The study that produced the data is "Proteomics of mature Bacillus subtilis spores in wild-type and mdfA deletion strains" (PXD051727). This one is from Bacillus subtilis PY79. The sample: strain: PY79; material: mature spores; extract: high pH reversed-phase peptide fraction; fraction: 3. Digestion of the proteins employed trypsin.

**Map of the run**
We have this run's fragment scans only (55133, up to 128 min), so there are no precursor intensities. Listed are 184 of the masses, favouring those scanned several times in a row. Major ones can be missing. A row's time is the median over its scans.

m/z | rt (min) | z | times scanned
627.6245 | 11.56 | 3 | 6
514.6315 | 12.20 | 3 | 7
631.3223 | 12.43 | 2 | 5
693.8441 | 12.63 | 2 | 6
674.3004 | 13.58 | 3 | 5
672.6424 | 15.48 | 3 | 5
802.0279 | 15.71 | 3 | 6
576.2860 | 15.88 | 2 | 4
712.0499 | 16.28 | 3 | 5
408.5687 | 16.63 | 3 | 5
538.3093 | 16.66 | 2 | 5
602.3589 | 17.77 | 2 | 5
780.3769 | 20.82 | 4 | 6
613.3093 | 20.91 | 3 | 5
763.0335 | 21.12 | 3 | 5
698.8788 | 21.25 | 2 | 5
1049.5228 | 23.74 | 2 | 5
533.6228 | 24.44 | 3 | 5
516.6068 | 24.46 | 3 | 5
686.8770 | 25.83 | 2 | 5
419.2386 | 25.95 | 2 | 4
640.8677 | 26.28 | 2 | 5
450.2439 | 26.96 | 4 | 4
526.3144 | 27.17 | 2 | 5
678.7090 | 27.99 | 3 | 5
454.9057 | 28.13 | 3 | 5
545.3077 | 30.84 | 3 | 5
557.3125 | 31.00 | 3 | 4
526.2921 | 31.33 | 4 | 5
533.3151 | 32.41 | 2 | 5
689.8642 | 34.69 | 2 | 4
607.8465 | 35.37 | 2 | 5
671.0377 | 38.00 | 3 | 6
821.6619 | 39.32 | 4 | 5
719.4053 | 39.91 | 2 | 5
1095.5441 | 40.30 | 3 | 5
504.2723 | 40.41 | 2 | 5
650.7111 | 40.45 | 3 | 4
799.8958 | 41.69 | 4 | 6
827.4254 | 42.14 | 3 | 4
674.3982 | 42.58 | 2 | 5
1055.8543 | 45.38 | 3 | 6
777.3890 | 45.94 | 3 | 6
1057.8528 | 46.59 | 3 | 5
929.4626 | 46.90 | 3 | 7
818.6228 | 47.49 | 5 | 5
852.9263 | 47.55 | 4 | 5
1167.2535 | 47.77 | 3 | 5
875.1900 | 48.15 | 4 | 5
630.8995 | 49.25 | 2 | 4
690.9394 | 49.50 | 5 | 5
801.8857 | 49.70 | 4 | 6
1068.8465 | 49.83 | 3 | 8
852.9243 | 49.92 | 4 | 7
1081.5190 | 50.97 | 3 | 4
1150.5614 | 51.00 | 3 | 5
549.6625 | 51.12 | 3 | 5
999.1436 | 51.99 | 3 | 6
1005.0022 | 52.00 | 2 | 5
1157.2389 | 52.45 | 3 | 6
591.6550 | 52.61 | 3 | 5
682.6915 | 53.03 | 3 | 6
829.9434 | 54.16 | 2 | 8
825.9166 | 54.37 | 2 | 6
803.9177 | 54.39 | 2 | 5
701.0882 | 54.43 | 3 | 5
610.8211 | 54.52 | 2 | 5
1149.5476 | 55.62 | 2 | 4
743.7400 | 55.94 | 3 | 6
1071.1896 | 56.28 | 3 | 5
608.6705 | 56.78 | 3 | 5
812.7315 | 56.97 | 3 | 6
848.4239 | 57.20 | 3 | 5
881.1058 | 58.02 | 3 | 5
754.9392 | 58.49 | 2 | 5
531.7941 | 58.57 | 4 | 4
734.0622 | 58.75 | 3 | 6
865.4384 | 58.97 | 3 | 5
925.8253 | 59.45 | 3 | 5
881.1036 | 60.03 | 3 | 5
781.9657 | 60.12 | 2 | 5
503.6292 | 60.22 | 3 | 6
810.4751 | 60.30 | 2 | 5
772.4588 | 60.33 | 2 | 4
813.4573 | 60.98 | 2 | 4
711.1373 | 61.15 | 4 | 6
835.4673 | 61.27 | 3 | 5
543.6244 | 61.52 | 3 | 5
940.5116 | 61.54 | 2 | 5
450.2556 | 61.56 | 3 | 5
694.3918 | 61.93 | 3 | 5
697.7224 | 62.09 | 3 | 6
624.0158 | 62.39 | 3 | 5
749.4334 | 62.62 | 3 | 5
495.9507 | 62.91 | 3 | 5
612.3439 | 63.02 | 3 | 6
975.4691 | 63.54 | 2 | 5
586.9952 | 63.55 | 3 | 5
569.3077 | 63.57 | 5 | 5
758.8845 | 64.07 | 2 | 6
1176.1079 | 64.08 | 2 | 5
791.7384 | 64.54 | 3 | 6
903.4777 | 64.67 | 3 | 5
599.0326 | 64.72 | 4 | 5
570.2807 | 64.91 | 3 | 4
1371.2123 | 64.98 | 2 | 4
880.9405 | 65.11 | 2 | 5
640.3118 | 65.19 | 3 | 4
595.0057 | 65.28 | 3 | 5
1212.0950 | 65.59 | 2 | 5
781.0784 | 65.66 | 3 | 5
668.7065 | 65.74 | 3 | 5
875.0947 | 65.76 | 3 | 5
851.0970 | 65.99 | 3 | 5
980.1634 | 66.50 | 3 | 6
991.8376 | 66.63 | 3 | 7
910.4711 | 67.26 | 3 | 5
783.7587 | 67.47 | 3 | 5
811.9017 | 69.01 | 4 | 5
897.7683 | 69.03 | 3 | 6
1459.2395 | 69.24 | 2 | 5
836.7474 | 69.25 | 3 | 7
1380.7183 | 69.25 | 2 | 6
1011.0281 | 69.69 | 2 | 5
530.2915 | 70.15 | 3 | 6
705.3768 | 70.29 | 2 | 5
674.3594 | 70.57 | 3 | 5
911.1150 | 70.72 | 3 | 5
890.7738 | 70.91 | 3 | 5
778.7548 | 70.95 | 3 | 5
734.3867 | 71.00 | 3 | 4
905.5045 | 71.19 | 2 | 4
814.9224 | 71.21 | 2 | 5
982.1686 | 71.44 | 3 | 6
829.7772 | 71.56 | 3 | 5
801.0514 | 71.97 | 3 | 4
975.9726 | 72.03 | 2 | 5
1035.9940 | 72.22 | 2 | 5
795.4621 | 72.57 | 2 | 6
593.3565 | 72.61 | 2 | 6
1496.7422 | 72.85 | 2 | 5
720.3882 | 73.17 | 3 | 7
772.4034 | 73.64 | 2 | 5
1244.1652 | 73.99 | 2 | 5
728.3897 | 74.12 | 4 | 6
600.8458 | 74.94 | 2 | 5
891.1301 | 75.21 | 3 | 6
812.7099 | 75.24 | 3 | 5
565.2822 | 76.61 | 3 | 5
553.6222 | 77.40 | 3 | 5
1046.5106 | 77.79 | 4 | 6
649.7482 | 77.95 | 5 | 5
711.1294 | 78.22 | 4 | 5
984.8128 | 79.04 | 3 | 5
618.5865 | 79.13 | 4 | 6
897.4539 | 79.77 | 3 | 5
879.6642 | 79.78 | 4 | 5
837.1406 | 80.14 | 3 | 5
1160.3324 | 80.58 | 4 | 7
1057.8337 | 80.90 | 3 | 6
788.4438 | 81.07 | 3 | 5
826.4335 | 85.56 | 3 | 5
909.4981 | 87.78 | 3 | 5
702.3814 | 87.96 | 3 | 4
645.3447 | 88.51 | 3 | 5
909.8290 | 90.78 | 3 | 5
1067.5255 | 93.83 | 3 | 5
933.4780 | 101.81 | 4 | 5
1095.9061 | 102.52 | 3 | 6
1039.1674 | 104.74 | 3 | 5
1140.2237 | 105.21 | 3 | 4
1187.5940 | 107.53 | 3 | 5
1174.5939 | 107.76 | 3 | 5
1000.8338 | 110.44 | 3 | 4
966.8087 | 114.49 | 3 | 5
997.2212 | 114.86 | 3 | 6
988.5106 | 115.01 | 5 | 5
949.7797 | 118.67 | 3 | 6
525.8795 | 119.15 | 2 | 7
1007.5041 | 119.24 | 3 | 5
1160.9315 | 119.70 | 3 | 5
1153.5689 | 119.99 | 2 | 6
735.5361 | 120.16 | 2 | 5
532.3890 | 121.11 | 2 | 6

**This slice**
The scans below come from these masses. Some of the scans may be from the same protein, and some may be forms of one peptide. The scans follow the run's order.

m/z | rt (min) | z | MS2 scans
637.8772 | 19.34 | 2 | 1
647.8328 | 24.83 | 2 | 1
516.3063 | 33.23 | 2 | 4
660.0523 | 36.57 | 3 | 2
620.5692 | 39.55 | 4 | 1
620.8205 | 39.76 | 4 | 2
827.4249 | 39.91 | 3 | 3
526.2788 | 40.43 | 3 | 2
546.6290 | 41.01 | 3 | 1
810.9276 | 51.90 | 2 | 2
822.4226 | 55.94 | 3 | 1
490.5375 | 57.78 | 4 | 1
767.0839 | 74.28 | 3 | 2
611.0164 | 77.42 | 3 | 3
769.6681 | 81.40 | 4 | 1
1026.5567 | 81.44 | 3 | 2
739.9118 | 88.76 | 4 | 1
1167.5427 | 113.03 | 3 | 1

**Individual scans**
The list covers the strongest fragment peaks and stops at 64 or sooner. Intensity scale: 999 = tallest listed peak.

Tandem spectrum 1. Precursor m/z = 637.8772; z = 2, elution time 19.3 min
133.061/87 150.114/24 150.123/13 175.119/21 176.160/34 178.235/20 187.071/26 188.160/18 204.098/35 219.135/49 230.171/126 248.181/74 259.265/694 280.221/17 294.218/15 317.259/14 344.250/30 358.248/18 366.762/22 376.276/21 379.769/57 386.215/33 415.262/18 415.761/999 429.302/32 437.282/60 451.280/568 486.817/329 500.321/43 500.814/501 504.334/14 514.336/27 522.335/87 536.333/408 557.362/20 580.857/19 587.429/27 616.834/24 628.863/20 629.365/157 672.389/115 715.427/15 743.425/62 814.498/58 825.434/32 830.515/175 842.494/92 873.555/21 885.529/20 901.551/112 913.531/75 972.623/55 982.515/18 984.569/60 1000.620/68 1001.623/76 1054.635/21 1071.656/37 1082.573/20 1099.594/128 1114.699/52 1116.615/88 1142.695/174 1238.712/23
Peak labels: 133.06 y1 | 187.07 y2-NH3 | 204.10 y2 | 230.17 whole tag | 451.28 b4^2 | 500.81 b5^2 | 536.33 b6^2 | 587.43 b1 | 629.37 parent-NH3^2 | 830.52 b3 | 873.56 a4 | 901.55 b4 | 972.62 a5 | 1000.62 b5 | 1001.62 b5 13C | 1054.64 b6-NH3 | 1071.66 b6 | 1114.70 a7 | 1142.70 b7
Peptide candidates: {"(tmt)-K(tmt)QDAVAAN": "firm, 99%"}
From: Spore cortex-lytic enzyme (sleB, P50739)

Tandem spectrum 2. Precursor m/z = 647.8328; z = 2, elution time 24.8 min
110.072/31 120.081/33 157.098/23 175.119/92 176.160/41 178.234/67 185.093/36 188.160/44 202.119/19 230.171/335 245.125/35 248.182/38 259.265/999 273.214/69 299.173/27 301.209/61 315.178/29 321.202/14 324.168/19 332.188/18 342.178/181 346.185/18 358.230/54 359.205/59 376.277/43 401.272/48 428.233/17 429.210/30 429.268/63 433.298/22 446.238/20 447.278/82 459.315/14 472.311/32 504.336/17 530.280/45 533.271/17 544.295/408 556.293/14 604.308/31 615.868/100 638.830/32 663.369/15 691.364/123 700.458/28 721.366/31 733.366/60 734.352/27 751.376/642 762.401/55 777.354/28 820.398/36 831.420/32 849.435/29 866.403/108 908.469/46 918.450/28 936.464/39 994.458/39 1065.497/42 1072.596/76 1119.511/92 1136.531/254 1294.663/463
Peak labels: 120.08 immonium F | 157.10 internal-SP-CO | 175.12 y1 | 185.09 internal-SP | 230.17 whole tag | 245.13 y2-NH3 | 273.21 a1 | 301.21 b1 | 342.18 y3-NH3 | 358.23 b2 | 359.21 y3 | 401.27 a3 | 429.21 y4-NH3 | 429.27 b3 | 446.24 y4 | 533.27 y5 | 544.30 b4 | 604.31 y6 | 638.83 parent-H2O^2 | 663.37 a5 | 691.36 b5 | 733.37 y7-H2O | 734.35 y7-NH3 | 751.38 y7 | 762.40 b6 | 831.42 b7-H2O | 849.44 b7 | 866.40 y8 | 908.47 a8 | 918.45 b8-H2O | 936.46 b8 | 994.46 y10 | 1294.66 parent
Peptide candidates: {"(tmt)-AGAN(deam)FASSPSR": "firm, 99%"}
From: Sporulation-specific protease YabG (yabG, P37548)

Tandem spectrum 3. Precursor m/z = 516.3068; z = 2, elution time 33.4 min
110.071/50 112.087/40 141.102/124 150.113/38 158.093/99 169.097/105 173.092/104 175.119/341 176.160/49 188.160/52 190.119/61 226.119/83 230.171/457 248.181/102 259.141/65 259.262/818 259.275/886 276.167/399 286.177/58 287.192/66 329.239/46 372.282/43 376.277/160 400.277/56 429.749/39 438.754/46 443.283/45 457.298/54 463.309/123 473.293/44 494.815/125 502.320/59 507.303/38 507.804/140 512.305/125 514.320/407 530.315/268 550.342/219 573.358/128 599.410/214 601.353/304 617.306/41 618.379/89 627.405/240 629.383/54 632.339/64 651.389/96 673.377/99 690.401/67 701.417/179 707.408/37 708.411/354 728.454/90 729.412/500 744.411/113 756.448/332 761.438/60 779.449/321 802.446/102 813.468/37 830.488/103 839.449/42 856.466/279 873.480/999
Peak labels: 112.09 immonium R-NH3 | 158.09 y1-NH3 | 175.12 y1 | 230.17 whole tag | 259.14 y2-NH3 | 276.17 y2 | 287.19 b1 | 372.28 a2 | 400.28 b2 | 457.30 b3 | 507.30 parent-H2O^2 | 514.32 b4 | 599.41 a5 | 627.41 b5 | 632.34 y6 | 728.45 a6 | 756.45 b6
Peptide candidates: {"(tmt)-GLGGIETR": "firm, 99%"}
From: Sporulation-specific protease YabG (yabG, P37548)

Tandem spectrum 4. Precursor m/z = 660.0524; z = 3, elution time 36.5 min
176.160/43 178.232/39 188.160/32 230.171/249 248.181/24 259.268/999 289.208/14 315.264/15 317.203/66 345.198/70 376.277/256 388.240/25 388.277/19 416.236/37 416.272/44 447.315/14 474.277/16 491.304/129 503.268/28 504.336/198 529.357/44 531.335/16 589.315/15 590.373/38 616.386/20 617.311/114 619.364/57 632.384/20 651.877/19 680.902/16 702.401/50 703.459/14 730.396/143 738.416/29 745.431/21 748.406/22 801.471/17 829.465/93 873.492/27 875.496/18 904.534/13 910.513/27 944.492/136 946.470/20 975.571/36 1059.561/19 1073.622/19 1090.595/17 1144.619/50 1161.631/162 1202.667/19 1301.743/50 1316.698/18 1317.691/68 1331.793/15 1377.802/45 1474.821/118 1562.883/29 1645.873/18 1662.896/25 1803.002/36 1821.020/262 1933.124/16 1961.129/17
Peak labels: 230.17 whole tag | 289.21 a1 | 317.20 b1 | 376.28 y1 | 388.28 a2 | 416.27 b2 | 447.32 y2 | 504.34 y3 | 529.36 b3 | 616.39 b4 | 619.36 y4 | 702.40 internal-SEQK(tmt) | 730.40 y5-H2O | 745.43 b5 | 748.41 y5 | 873.49 b6 | 1474.82 b9 | 1562.88 y10
Peptide candidates: {"(tmt)-SVLSEQK(tmt)EN(deam)GAK(tmt)": "firm, 99%"}
From: Aminomethyltransferase (gcvT, P54378)

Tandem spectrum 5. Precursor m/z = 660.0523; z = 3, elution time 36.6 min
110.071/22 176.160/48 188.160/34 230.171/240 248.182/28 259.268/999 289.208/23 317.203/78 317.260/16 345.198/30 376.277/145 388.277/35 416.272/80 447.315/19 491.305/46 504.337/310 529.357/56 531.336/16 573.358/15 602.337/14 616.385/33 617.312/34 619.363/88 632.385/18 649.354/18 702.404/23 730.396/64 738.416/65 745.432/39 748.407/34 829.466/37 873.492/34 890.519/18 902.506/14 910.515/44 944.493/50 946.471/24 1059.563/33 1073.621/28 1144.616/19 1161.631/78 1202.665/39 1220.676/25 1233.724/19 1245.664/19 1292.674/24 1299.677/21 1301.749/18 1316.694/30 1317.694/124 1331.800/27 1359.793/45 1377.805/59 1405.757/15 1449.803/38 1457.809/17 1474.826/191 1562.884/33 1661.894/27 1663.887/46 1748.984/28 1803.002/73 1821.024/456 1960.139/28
Same precursor as scan 4 and at about the same time. Shared peaks include that scan's b6, b9, y1, y2, y3, y4, y5 and y10.
Peak labels: 230.17 whole tag | 289.21 a1 | 317.20 b1 | 376.28 y1 | 388.28 a2 | 416.27 b2 | 447.32 y2 | 504.34 y3 | 529.36 b3 | 602.34 y4-NH3 | 616.39 b4 | 619.36 y4 | 702.40 internal-SEQK(tmt) | 730.40 y5-H2O | 745.43 b5 | 748.41 y5 | 873.49 b6 | 1233.72 y7 | 1331.80 a8 | 1359.79 b8 | 1449.80 y9 | 1474.83 b9 | 1562.88 y10
Peptide candidates: {"(tmt)-SVLSEQK(tmt)EN(deam)GAK(tmt)": "firm, 99%"}
From: Aminomethyltransferase (gcvT, P54378)

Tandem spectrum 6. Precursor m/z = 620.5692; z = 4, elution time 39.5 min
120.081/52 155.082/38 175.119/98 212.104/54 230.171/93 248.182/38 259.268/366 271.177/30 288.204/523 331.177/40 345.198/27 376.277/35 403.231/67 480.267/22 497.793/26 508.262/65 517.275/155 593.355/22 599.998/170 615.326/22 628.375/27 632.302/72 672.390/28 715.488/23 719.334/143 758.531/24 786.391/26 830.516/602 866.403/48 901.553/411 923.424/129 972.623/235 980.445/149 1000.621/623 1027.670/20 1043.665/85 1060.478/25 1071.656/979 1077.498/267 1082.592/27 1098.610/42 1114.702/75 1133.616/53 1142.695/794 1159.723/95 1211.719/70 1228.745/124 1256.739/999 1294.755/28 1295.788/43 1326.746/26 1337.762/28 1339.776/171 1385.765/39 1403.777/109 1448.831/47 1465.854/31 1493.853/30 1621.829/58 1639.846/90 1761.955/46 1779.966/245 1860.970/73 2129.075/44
Relative to scan 1, the neutral mass is about 1204.51 Da heavier. Shared peaks include that scan's b3, b4, b5, b6 and b7.
Peak labels: 120.08 immonium F | 155.08 internal-PG | 175.12 y1 | 212.10 internal-PGG | 230.17 whole tag | 271.18 y2-NH3 | 288.20 y2 | 403.23 y3 | 517.28 y4 | 715.49 b2 | 830.52 b3 | 901.55 b4 | 972.62 a5 | 1000.62 b5 | 1043.67 a6 | 1071.66 b6 | 1114.70 a7 | 1142.70 b7 | 1228.75 a8 | 1256.74 b8 | 1339.78 b9-CH4SO | 1385.77 b9-H2O | 1403.78 b9 | 1493.85 b11-CH4SO | 1761.96 b13
Peptide candidates: {"(tmt)-K(tmt)QDAVAANM(ox)PGGFSNNDIR": "good, 90%"}
From: Spore cortex-lytic enzyme (sleB, P50739)

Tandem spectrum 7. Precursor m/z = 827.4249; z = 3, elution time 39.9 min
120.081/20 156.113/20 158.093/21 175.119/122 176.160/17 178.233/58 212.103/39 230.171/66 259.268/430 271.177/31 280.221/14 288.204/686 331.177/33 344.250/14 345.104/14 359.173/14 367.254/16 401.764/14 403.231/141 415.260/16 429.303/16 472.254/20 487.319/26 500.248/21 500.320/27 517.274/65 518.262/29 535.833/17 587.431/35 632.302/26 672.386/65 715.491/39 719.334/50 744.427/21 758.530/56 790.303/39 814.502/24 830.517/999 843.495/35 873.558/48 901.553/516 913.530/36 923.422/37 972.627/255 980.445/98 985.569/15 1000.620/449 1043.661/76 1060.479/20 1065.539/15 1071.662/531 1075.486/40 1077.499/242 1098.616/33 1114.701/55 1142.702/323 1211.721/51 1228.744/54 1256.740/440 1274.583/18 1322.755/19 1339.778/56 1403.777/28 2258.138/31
Against scan 6, the neutral mass is about 1.01 Da heavier. Recurring here: that scan's b6, b7, b8, b9, y1, y2, y3 and y4.
Peak labels: 120.08 immonium F | 158.09 y1-NH3 | 175.12 y1 | 212.10 internal-PGG | 230.17 whole tag | 271.18 y2-NH3 | 288.20 y2 | 345.10 internal-N(deam)ND | 359.17 internal-PGGF | 403.23 y3 | 500.25 y4-NH3 | 517.27 y4 | 587.43 b1 | 632.30 y5 | 715.49 b2 | 719.33 y6 | 830.52 b3 | 873.56 a4 | 901.55 b4 | 923.42 y8 | 972.63 a5 | 980.45 y9 | 1000.62 b5 | 1043.66 a6 | 1060.48 y10-NH3 | 1071.66 b6 | 1077.50 y10 | 1114.70 a7 | 1142.70 b7 | 1228.74 a8 | 1256.74 b8 | 1274.58 y12-CH4SO | 1339.78 b9-CH4SO | 1403.78 b9
Peptide candidates: {"(tmt)-K(tmt)QDAVAANM(ox)PGGFSN(deam)NDIR": "fair, 75%", "(tmt)-K(tmt)QDAVAANM(ox)PGGFSNN(deam)DIR": "speculative, 20%"}
These differ only in where the modification sits.
From: Spore cortex-lytic enzyme (sleB, P50739)

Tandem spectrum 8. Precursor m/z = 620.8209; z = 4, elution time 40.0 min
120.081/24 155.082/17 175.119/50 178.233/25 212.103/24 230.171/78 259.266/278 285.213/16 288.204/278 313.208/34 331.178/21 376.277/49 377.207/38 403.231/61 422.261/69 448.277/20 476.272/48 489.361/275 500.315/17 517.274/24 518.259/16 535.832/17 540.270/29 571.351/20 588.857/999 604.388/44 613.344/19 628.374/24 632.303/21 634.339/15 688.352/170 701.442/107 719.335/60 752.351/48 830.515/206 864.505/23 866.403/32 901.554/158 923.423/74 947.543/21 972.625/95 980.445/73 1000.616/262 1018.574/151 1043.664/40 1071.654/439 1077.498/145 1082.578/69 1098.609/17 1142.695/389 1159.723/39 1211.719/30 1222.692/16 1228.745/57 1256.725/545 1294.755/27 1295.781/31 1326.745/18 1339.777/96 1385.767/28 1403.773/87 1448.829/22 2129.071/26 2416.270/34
Relative to scan 6, this peptide measures about 1.01 Da heavier. Shared peaks include scan 6's b4, b5, b6, b7, b9, y1, y2 and y3.
Peak labels: 120.08 immonium F | 155.08 internal-PG | 175.12 y1 | 212.10 internal-PGG | 230.17 whole tag | 288.20 y2 | 403.23 y3 | 518.26 y4 | 632.30 y5 | 719.34 y6 | 830.52 b3 | 866.40 y7 | 901.55 b4 | 923.42 y8 | 972.63 a5 | 980.45 y9 | 1000.62 b5 | 1043.66 a6 | 1071.65 b6 | 1077.50 y10 | 1142.70 b7 | 1339.78 b9-CH4SO | 1385.77 b9-H2O | 1403.77 b9 | 2129.07 b17-CH4SO
Peptide candidates: {"(tmt)-K(tmt)QDAVAANM(ox)PGGFSNN(deam)DIR": "fair, 65%", "(tmt)-K(tmt)QDAVAANM(ox)PGGFSN(deam)NDIR": "speculative, 35%"}
These differ only in where the modification sits.
From: Spore cortex-lytic enzyme (sleB, P50739)

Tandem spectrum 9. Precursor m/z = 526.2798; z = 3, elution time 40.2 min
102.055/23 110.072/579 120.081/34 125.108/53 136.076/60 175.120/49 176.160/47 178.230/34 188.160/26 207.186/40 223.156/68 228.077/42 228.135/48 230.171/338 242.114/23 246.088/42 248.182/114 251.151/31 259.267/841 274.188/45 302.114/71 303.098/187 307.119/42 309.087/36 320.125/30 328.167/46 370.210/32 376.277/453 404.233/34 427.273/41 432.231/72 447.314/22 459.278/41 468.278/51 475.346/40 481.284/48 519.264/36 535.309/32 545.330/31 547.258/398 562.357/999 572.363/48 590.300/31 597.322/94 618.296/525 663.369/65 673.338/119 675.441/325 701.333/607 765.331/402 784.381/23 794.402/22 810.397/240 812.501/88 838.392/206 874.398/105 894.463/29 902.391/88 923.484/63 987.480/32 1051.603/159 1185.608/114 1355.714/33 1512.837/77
Peak labels: 110.07 immonium H | 223.16 internal-HI-CO | 230.17 whole tag | 251.15 internal-HI | 376.28 y1 | 404.23 a2 | 432.23 b2 | 519.26 a3 | 545.33 y2-NH3 | 547.26 b3 | 562.36 y2 | 590.30 a4 | 618.30 b4 | 675.44 y3 | 701.33 b5-CH4SO | 765.33 b5 | 812.50 y4 | 838.39 b6-CH4SO | 874.40 a6 | 902.39 b6
Peptide candidates: {"(tmt)-SDDAM(ox)HIWK(tmt)": "firm, 99%"}
From: Aminomethyltransferase (gcvT, P54378)

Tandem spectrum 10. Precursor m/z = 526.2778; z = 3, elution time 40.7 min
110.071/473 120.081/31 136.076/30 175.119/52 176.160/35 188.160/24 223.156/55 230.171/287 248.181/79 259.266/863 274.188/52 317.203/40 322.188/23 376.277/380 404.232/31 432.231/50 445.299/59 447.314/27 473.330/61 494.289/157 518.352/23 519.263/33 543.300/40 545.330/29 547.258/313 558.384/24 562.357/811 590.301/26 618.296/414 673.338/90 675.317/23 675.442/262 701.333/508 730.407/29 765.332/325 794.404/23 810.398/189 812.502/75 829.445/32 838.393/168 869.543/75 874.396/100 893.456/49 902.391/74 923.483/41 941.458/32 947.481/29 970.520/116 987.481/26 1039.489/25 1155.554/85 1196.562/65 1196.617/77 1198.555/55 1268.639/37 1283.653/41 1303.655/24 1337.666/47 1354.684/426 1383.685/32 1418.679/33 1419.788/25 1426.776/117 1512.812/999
The same precursor as scan 9. The peaks in common include scan 9's b3, b4, b5, b6, y1, y2, y3 and y4.
Peak labels: 110.07 immonium H | 230.17 whole tag | 317.20 b1 | 376.28 y1 | 404.23 a2 | 432.23 b2 | 519.26 a3 | 545.33 y2-NH3 | 547.26 b3 | 562.36 y2 | 590.30 a4 | 618.30 b4 | 675.44 y3 | 701.33 b5-CH4SO | 765.33 b5 | 812.50 y4 | 838.39 b6-CH4SO | 874.40 a6 | 902.39 b6
Peptide candidates: {"(tmt)-SDDAM(ox)HIWK(tmt)": "firm, 99%"}
From: Aminomethyltransferase (gcvT, P54378)

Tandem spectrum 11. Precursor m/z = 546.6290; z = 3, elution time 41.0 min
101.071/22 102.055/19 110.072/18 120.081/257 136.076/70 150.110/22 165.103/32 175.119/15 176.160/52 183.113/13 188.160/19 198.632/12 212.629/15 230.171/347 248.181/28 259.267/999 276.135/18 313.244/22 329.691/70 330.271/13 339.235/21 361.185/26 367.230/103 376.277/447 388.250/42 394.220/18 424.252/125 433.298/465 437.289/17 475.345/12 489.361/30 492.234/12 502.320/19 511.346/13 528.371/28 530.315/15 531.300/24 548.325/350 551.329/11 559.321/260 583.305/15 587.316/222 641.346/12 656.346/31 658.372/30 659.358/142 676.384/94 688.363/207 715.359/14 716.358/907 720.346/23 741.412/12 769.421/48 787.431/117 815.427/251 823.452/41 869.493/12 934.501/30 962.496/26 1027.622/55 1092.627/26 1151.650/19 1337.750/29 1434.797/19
Peak labels: 101.07 immonium Q | 102.06 immonium E | 110.07 immonium H | 120.08 immonium F | 136.08 immonium Y | 212.63 b2^2 | 230.17 whole tag | 276.14 internal-FQ | 339.24 a1 | 367.23 b1 | 376.28 y1 | 424.25 b2 | 433.30 y2 | 530.32 y3-H2O | 531.30 y3-NH3 | 548.33 y3 | 559.32 a3 | 587.32 b3 | 658.37 y4-H2O | 659.36 y4-NH3 | 676.38 y4 | 688.36 a4 | 716.36 b4 | 787.43 a5 | 815.43 b5 | 823.45 y5 | 934.50 a6 | 962.50 b6
Peptide candidates: {"(tmt)-HGYEVFQN(deam)GK(tmt)": "firm, 99%"}
From: Aminomethyltransferase (gcvT, P54378)

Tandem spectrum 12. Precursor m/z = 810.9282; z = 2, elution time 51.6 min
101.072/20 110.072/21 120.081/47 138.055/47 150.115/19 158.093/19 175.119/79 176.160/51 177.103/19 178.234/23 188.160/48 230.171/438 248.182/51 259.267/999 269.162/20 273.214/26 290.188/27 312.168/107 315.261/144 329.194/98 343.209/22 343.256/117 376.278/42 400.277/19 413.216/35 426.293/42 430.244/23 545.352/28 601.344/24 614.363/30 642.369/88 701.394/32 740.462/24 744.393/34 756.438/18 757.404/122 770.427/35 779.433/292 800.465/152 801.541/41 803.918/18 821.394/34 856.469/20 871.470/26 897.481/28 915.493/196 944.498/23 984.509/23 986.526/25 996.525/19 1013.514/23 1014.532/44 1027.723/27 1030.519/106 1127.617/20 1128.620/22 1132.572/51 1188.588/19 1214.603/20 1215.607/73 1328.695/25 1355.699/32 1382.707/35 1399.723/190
Peak labels: 158.09 y1-NH3 | 175.12 y1 | 230.17 whole tag | 312.17 y3-NH3 | 315.26 a1 | 329.19 y3 | 343.26 b1 | 413.22 y4-NH3 | 426.29 b2-CH4SO | 430.24 y4 | 614.36 y6 | 642.37 b4-CH4SO | 701.39 y7 | 800.47 y8 | 821.39 b5 | 856.47 b6-CH4SO | 897.48 y9-H2O | 915.49 y9 | 1014.53 b8-CH4SO | 1030.52 y10 | 1127.62 b9-CH4SO | 1128.62 b9-CH4SO 13C | 1214.60 y12-CH4SO
Peptide candidates: {"(tmt)-LM(ox)TN(deam)DVSALTPGR": "firm, 99%"}
From: Aminomethyltransferase (gcvT, P54378)

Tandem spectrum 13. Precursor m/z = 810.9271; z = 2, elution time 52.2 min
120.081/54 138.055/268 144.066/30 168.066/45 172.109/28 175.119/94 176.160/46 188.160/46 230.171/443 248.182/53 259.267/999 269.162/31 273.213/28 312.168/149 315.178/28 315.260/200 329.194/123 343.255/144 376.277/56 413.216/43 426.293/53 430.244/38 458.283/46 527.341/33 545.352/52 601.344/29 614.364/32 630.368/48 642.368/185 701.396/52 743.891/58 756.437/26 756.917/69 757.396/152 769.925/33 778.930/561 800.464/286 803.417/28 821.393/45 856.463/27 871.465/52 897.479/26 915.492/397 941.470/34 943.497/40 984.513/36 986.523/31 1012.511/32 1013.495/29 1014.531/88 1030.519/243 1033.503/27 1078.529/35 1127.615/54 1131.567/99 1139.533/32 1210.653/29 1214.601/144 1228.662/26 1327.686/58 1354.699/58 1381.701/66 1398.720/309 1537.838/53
Same precursor as scan 12. Shared peaks include that scan's y1, y3, y4, y6, y7, y8, y9 and y10.
Peak labels: 175.12 y1 | 230.17 whole tag | 312.17 y3-NH3 | 315.26 a1 | 329.19 y3 | 343.26 b1 | 413.22 y4-NH3 | 426.29 b2-CH4SO | 430.24 y4 | 527.34 b3-CH4SO | 614.36 y6 | 642.37 b4-CH4SO | 701.40 y7 | 757.40 b5-CH4SO | 778.93 parent-CH4SO^2 | 800.46 y8 | 821.39 b5 | 856.46 b6-CH4SO | 897.48 y9-H2O | 915.49 y9 | 943.50 b7-CH4SO | 1012.51 y10-H2O | 1013.50 y10-NH3 | 1014.53 b8-CH4SO | 1030.52 y10 | 1078.53 b8 | 1127.62 b9-CH4SO | 1131.57 y11 | 1214.60 y12-CH4SO | 1228.66 b10-CH4SO
Peptide candidates: {"(tmt)-LM(ox)TN(deam)DVSALTPGR": "firm, 99%"}
From: Aminomethyltransferase (gcvT, P54378)

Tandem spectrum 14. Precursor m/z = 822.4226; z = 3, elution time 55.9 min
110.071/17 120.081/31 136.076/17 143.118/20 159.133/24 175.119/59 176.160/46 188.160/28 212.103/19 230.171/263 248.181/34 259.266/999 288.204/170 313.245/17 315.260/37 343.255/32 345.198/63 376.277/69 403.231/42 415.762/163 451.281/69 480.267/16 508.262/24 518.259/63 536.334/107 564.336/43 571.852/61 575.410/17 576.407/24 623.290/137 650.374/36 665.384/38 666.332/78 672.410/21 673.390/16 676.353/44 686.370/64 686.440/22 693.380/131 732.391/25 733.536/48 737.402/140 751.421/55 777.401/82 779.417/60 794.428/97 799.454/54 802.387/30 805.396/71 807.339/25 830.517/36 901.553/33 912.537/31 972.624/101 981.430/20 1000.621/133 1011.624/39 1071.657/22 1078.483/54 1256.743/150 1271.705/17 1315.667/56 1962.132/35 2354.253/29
Against scan 6, the neutral mass is about 14.00 Da lighter. Shared peaks include scan 6's b3, b4, b5, b6, b8, y1, y2 and y3.
Peak labels: 120.08 immonium F | 175.12 y1 | 212.10 internal-PGG | 230.17 whole tag | 288.20 y2 | 403.23 y3 | 415.76 b3^2 | 451.28 b4^2 | 518.26 y4 | 536.33 b6^2 | 571.85 b7^2 | 830.52 b3 | 901.55 b4 | 972.62 a5 | 981.43 y9 | 1000.62 b5 | 1071.66 b6 | 1078.48 y10 | 1256.74 b8
Peptide candidates: {"(tmt)-K(tmt)QDAVAANMPGGFSN(deam)N(deam)DIR": "good, 95%"}
From: Spore cortex-lytic enzyme (sleB, P50739)

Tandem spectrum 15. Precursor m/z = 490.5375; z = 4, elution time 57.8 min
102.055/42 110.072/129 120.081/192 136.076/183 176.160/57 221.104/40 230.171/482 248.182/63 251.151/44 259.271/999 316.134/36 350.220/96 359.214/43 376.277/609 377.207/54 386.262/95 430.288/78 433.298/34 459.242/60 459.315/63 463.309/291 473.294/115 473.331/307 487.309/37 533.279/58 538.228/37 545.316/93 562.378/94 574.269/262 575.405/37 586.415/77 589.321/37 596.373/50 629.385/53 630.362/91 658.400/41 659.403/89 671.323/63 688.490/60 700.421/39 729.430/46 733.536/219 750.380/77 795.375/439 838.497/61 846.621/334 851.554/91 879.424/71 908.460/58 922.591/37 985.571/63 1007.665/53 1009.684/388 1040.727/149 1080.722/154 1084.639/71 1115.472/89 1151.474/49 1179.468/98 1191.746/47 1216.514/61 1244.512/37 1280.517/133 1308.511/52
Peak labels: 102.06 immonium E | 110.07 immonium H | 136.08 immonium Y | 230.17 whole tag | 350.22 b3 | 376.28 y1 | 463.31 b4 | 733.54 y2 | 750.38 b7 | 846.62 y3 | 879.42 b8 | 1009.68 y4 | 1080.72 y5 | 1191.75 y6-H2O
Peptide candidates: {"VLHLDGDEAYLK(tmt)K(tmt)": "firm, 99%"}
From: Sporulation-specific protease YabG (yabG, P37548)

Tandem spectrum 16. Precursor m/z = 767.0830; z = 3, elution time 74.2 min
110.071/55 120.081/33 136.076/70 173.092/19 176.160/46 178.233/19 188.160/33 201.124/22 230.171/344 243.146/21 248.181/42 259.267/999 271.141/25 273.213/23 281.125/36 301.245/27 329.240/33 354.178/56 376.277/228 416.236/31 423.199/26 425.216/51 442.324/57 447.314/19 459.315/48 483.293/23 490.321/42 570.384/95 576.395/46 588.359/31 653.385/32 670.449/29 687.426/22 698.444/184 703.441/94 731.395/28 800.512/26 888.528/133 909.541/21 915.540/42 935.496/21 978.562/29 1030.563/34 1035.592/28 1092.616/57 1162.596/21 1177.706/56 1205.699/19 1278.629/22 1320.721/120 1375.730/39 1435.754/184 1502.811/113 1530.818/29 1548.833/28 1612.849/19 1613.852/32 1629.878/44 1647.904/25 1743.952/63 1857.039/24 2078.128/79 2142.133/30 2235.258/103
Peak labels: 120.08 immonium F | 230.17 whole tag | 273.21 a1 | 376.28 y1 | 416.24 b2 | 459.32 y2-CH4SO | 588.36 y3-CH4SO | 687.43 y4-CH4SO | 800.51 y5-CH4SO | 888.53 b4 | 915.54 y6-CH4SO | 1030.56 y7-CH4SO | 1035.59 b5 | 1092.62 b6 | 1177.71 a7 | 1205.70 b7 | 1320.72 b8 | 1435.75 b9 | 1530.82 b10-H2O | 1548.83 b10 | 1647.90 b11
Peptide candidates: {"(tmt)-ADK(tmt)DFGLN(deam)DIVEM(ox)K(tmt)": "firm, 99%"}
From: Uncharacterized protein YyzM (yyzM, C0H3V8)

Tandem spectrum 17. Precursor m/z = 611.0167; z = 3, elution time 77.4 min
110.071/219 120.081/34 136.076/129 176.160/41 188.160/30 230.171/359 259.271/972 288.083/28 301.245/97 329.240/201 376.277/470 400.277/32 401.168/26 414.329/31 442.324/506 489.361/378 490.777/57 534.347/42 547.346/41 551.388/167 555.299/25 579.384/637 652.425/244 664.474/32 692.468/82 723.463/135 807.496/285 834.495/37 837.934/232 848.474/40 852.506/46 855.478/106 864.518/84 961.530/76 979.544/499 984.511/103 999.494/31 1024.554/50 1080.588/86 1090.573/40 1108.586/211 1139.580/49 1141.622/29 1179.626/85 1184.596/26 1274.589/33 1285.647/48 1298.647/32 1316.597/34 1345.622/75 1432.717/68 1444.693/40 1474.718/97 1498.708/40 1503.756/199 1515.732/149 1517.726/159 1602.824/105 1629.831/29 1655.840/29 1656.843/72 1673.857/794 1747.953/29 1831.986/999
Peak labels: 110.07 immonium H | 136.08 immonium Y | 230.17 whole tag | 288.08 internal-DGD | 301.25 a1 | 329.24 b1 | 376.28 y1 | 401.17 internal-LDGD | 414.33 a2 | 442.32 b2 | 489.36 y2 | 551.39 a3 | 579.38 b3 | 652.43 y3 | 664.47 a4 | 692.47 b4 | 723.46 y4 | 807.50 b5 | 834.50 y5-H2O | 852.51 y5 | 864.52 b6 | 961.53 b7-H2O | 979.54 b7 | 1024.55 y7 | 1080.59 a8 | 1090.57 b8-H2O | 1108.59 b8 | 1139.58 y8 | 1179.63 b9
Peptide candidates: {"(tmt)-VLHLDGDEAYLK(tmt)": "firm, 99%"}
From: Sporulation-specific protease YabG (yabG, P37548)

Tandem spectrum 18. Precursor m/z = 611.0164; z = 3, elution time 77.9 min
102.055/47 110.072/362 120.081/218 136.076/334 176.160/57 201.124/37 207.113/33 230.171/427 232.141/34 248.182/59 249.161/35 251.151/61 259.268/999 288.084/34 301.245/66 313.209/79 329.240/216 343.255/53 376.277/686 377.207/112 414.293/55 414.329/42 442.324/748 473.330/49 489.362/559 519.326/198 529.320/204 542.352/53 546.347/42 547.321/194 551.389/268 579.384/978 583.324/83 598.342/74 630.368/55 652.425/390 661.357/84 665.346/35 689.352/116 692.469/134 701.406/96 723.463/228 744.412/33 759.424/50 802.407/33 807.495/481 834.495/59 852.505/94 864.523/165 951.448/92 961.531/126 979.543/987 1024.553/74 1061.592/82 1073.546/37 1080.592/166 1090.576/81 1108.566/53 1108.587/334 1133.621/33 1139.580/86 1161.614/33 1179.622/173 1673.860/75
The same precursor as scan 17. Shared peaks include that scan's b9, y1, y2, y3, y4, y5, y7 and y8.
Peak labels: 102.06 immonium E | 110.07 immonium H | 136.08 immonium Y | 230.17 whole tag | 251.15 internal-LH | 288.08 internal-DGD | 301.25 a1 | 329.24 b1 | 376.28 y1 | 414.33 a2 | 442.32 b2 | 489.36 y2 | 551.39 a3 | 579.38 b3 | 652.43 y3 | 692.47 b4 | 723.46 y4 | 807.50 b5 | 834.50 y5-H2O | 852.51 y5 | 864.52 b6 | 961.53 b7-H2O | 979.54 b7 | 1024.55 y7 | 1080.59 a8 | 1090.58 b8-H2O | 1108.59 b8 | 1139.58 y8 | 1161.61 b9-H2O | 1179.62 b9
Peptide candidates: {"(tmt)-VLHLDGDEAYLK(tmt)": "firm, 99%"}
From: Sporulation-specific protease YabG (yabG, P37548)

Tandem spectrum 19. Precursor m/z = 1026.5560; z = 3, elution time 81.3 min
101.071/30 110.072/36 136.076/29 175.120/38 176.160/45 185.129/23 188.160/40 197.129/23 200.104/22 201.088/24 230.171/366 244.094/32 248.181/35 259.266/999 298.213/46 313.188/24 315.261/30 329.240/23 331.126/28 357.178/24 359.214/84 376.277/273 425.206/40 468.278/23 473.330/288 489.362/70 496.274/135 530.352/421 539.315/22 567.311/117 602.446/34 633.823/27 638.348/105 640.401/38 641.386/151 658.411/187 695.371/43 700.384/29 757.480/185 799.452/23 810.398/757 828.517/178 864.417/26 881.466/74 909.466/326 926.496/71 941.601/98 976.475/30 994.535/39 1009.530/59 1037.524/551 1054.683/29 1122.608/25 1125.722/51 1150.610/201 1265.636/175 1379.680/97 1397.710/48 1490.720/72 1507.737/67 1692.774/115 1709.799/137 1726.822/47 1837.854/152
Peak labels: 101.07 immonium Q | 110.07 immonium H | 185.13 internal-IA | 200.10 internal-AAG | 230.17 whole tag | 244.09 internal-DQ | 298.21 internal-IAL | 313.19 internal-QIA | 331.13 internal-QSD | 357.18 internal-QID | 359.21 b1 | 376.28 y1 | 468.28 a2 | 473.33 y2 | 496.27 b2 | 530.35 y3 | 539.32 a3 | 567.31 b3 | 638.35 b4 | 640.40 y4-H2O | 641.39 y4-NH3 | 658.41 y4 | 695.37 b5 | 757.48 y5 | 810.40 b6 | 828.52 y6 | 881.47 a7 | 909.47 b7 | 941.60 y7 | 1009.53 a8 | 1037.52 b8 | 1054.68 y8 | 1122.61 a9 | 1125.72 y9 | 1150.61 b9 | 1265.64 b10 | 1379.68 b11 | 1490.72 b12-NH3 | 1507.74 b12 | 1692.77 b14-NH3 | 1709.80 b14 | 1837.85 b15
Peptide candidates: {"(tmt)-EHAAGDVQIDNQSDQIALLAVQGPK(tmt) with an M+2 precursor": "firm, 98%"}
From: Aminomethyltransferase (gcvT, P54378)

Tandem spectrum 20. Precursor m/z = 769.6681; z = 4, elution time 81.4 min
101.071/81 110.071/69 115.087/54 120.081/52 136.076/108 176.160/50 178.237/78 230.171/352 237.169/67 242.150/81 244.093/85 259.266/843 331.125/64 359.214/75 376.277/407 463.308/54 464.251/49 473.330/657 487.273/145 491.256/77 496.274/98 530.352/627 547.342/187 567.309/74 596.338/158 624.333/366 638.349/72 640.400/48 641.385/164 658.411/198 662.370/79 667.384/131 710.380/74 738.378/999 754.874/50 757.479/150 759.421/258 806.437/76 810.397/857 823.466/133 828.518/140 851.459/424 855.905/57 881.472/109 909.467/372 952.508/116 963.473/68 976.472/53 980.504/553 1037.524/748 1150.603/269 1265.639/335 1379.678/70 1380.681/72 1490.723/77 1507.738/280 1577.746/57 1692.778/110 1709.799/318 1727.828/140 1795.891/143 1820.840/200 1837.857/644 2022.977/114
Peak labels: 101.07 immonium Q | 110.07 immonium H | 230.17 whole tag | 237.17 y2^2 | 242.15 internal-QI | 244.09 internal-DQ | 331.13 internal-QSD | 359.21 b1 | 376.28 y1 | 473.33 y2 | 496.27 b2 | 530.35 y3 | 567.31 b3 | 638.35 b4 | 640.40 y4-H2O | 641.39 y4-NH3 | 658.41 y4 | 757.48 y5 | 810.40 b6 | 828.52 y6 | 881.47 a7 | 909.47 b7 | 1037.52 b8 | 1150.60 b9 | 1265.64 b10 | 1379.68 b11 | 1380.68 b11 13C | 1490.72 b12-NH3 | 1507.74 b12 | 1577.75 b13-NH3 | 1692.78 b14-NH3 | 1709.80 b14 | 1820.84 b15-NH3 | 1837.86 b15
Peptide candidates: {"(tmt)-EHAAGDVQIDNQSDQIALLAVQGPK(tmt)": "firm, 99%"}
From: Aminomethyltransferase (gcvT, P54378)

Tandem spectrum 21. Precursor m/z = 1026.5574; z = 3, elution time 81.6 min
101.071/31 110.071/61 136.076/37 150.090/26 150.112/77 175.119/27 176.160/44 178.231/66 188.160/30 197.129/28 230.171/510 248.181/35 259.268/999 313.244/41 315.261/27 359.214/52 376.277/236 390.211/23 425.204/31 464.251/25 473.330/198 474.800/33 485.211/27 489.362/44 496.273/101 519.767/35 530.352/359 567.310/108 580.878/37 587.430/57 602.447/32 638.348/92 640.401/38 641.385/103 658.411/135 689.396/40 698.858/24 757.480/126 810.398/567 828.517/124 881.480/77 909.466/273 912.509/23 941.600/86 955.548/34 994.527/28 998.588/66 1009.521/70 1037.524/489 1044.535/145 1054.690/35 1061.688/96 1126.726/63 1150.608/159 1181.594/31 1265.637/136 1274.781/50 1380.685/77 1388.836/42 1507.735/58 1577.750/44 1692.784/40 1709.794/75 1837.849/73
Peak labels: 101.07 immonium Q | 110.07 immonium H | 230.17 whole tag | 359.21 b1 | 376.28 y1 | 473.33 y2 | 496.27 b2 | 530.35 y3 | 567.31 b3 | 638.35 b4 | 640.40 y4-H2O | 641.39 y4-NH3 | 658.41 y4 | 757.48 y5 | 810.40 b6 | 828.52 y6 | 909.47 b7 | 941.60 y7 | 1037.52 b8 | 1054.69 y8 | 1150.61 b9 | 1265.64 b10 | 1507.74 b12 | 1577.75 b13-NH3 | 1692.78 b14-NH3 | 1709.79 b14 | 1837.85 b15
Peptide candidates: {"(tmt)-EHAAGDVQIDNQSDQIALLAVQGPK(tmt) with an M+2 precursor": "firm, 99%"}
From: Aminomethyltransferase (gcvT, P54378)

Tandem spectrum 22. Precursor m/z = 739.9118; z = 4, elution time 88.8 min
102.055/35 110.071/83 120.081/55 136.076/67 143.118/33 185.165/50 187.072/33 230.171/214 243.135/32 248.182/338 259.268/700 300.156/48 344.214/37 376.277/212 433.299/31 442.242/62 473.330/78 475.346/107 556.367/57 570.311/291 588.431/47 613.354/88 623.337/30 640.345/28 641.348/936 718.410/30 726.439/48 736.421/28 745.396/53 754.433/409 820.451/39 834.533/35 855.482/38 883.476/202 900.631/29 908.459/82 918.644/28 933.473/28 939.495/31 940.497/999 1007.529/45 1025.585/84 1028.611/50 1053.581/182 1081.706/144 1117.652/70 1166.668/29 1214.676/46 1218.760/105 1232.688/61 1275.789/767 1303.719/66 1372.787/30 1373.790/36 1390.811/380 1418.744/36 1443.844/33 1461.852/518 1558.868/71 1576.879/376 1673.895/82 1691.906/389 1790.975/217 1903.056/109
Peak labels: no assignments
Peptide candidates: no reliable match

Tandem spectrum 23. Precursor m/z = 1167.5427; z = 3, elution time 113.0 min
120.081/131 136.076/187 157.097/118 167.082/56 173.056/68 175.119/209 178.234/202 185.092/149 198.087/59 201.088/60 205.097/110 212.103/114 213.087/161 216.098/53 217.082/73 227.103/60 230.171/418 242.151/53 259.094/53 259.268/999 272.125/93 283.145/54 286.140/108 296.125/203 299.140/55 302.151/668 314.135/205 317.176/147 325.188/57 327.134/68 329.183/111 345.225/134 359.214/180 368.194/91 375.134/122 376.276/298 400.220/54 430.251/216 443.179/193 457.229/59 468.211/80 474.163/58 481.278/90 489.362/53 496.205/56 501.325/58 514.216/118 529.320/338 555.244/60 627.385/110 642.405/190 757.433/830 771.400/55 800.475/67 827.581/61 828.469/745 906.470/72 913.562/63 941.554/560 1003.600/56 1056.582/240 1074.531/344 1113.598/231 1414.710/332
Peak labels: 120.08 immonium F | 136.08 immonium Y | 205.10 y1 | 230.17 whole tag | 286.14 internal-TSP | 296.13 internal-PSE-H2O | 302.15 y2 | 314.14 internal-PSE | 327.13 internal-NPD | 359.21 b1 | 430.25 b2 | 443.18 internal-PSEE | 501.33 a3 | 514.22 internal-PSEEA | 529.32 b3 | 642.41 b4 | 757.43 b5 | 800.48 a6 | 828.47 b6 | 913.56 a7 | 941.55 b7
Peptide candidates: {"(tmt)-EAVLDAINGWDPSEEALYYFNPDTATSPW": "good, 90%"}
From: Spore cortex-lytic enzyme (sleB, P50739)

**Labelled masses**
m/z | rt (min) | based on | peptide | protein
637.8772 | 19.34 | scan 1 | (tmt)-K(tmt)QDAVAAN | sleB
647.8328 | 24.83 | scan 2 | (tmt)-AGAN(deam)FASSPSR | yabG
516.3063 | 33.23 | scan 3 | (tmt)-GLGGIETR | yabG
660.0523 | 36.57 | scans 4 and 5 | (tmt)-SVLSEQK(tmt)EN(deam)GAK(tmt) | gcvT
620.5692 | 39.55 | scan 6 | (tmt)-K(tmt)QDAVAANM(ox)PGGFSNNDIR | sleB
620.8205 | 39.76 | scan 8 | (tmt)-K(tmt)QDAVAANM(ox)PGGFSNN(deam)DIR (site uncertain) | sleB
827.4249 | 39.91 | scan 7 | (tmt)-K(tmt)QDAVAANM(ox)PGGFSN(deam)NDIR (site uncertain) | sleB
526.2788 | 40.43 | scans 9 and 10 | (tmt)-SDDAM(ox)HIWK(tmt) | gcvT
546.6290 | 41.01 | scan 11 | (tmt)-HGYEVFQN(deam)GK(tmt) | gcvT
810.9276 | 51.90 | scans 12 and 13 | (tmt)-LM(ox)TN(deam)DVSALTPGR | gcvT
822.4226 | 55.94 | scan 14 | (tmt)-K(tmt)QDAVAANMPGGFSN(deam)N(deam)DIR | sleB
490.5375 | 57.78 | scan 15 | VLHLDGDEAYLK(tmt)K(tmt) | yabG
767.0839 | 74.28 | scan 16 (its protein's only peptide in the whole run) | (tmt)-ADK(tmt)DFGLN(deam)DIVEM(ox)K(tmt) | yyzM (rests on one peptide)
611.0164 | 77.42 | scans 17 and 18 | (tmt)-VLHLDGDEAYLK(tmt) | yabG
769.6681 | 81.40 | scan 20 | (tmt)-EHAAGDVQIDNQSDQIALLAVQGPK(tmt) | gcvT
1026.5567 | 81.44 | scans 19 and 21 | (tmt)-EHAAGDVQIDNQSDQIALLAVQGPK(tmt) with an M+2 precursor | gcvT
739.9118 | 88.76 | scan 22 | unknown | -
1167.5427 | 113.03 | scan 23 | (tmt)-EAVLDAINGWDPSEEALYYFNPDTATSPW | sleB

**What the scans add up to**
- Scans 1, 6, 7, 8, 14 and 23: 3 peptides of Spore cortex-lytic enzyme (sleB, P50739). These scans cover residues 176-194 and 260-288 of its 305 residues.
- Scans 2, 3, 15, 17 and 18: 4 peptides of Sporulation-specific protease YabG (yabG, P37548). These scans cover residues 111-123, 222-232 and 271-278 of its 290 residues.
- Scans 4, 5, 9, 10, 11, 12, 13, 19, 20 and 21: 5 peptides of Aminomethyltransferase (gcvT, P54378). These scans cover residues 69-81, 126-150, 201-209, 271-282 and 298-307 of its 362 residues.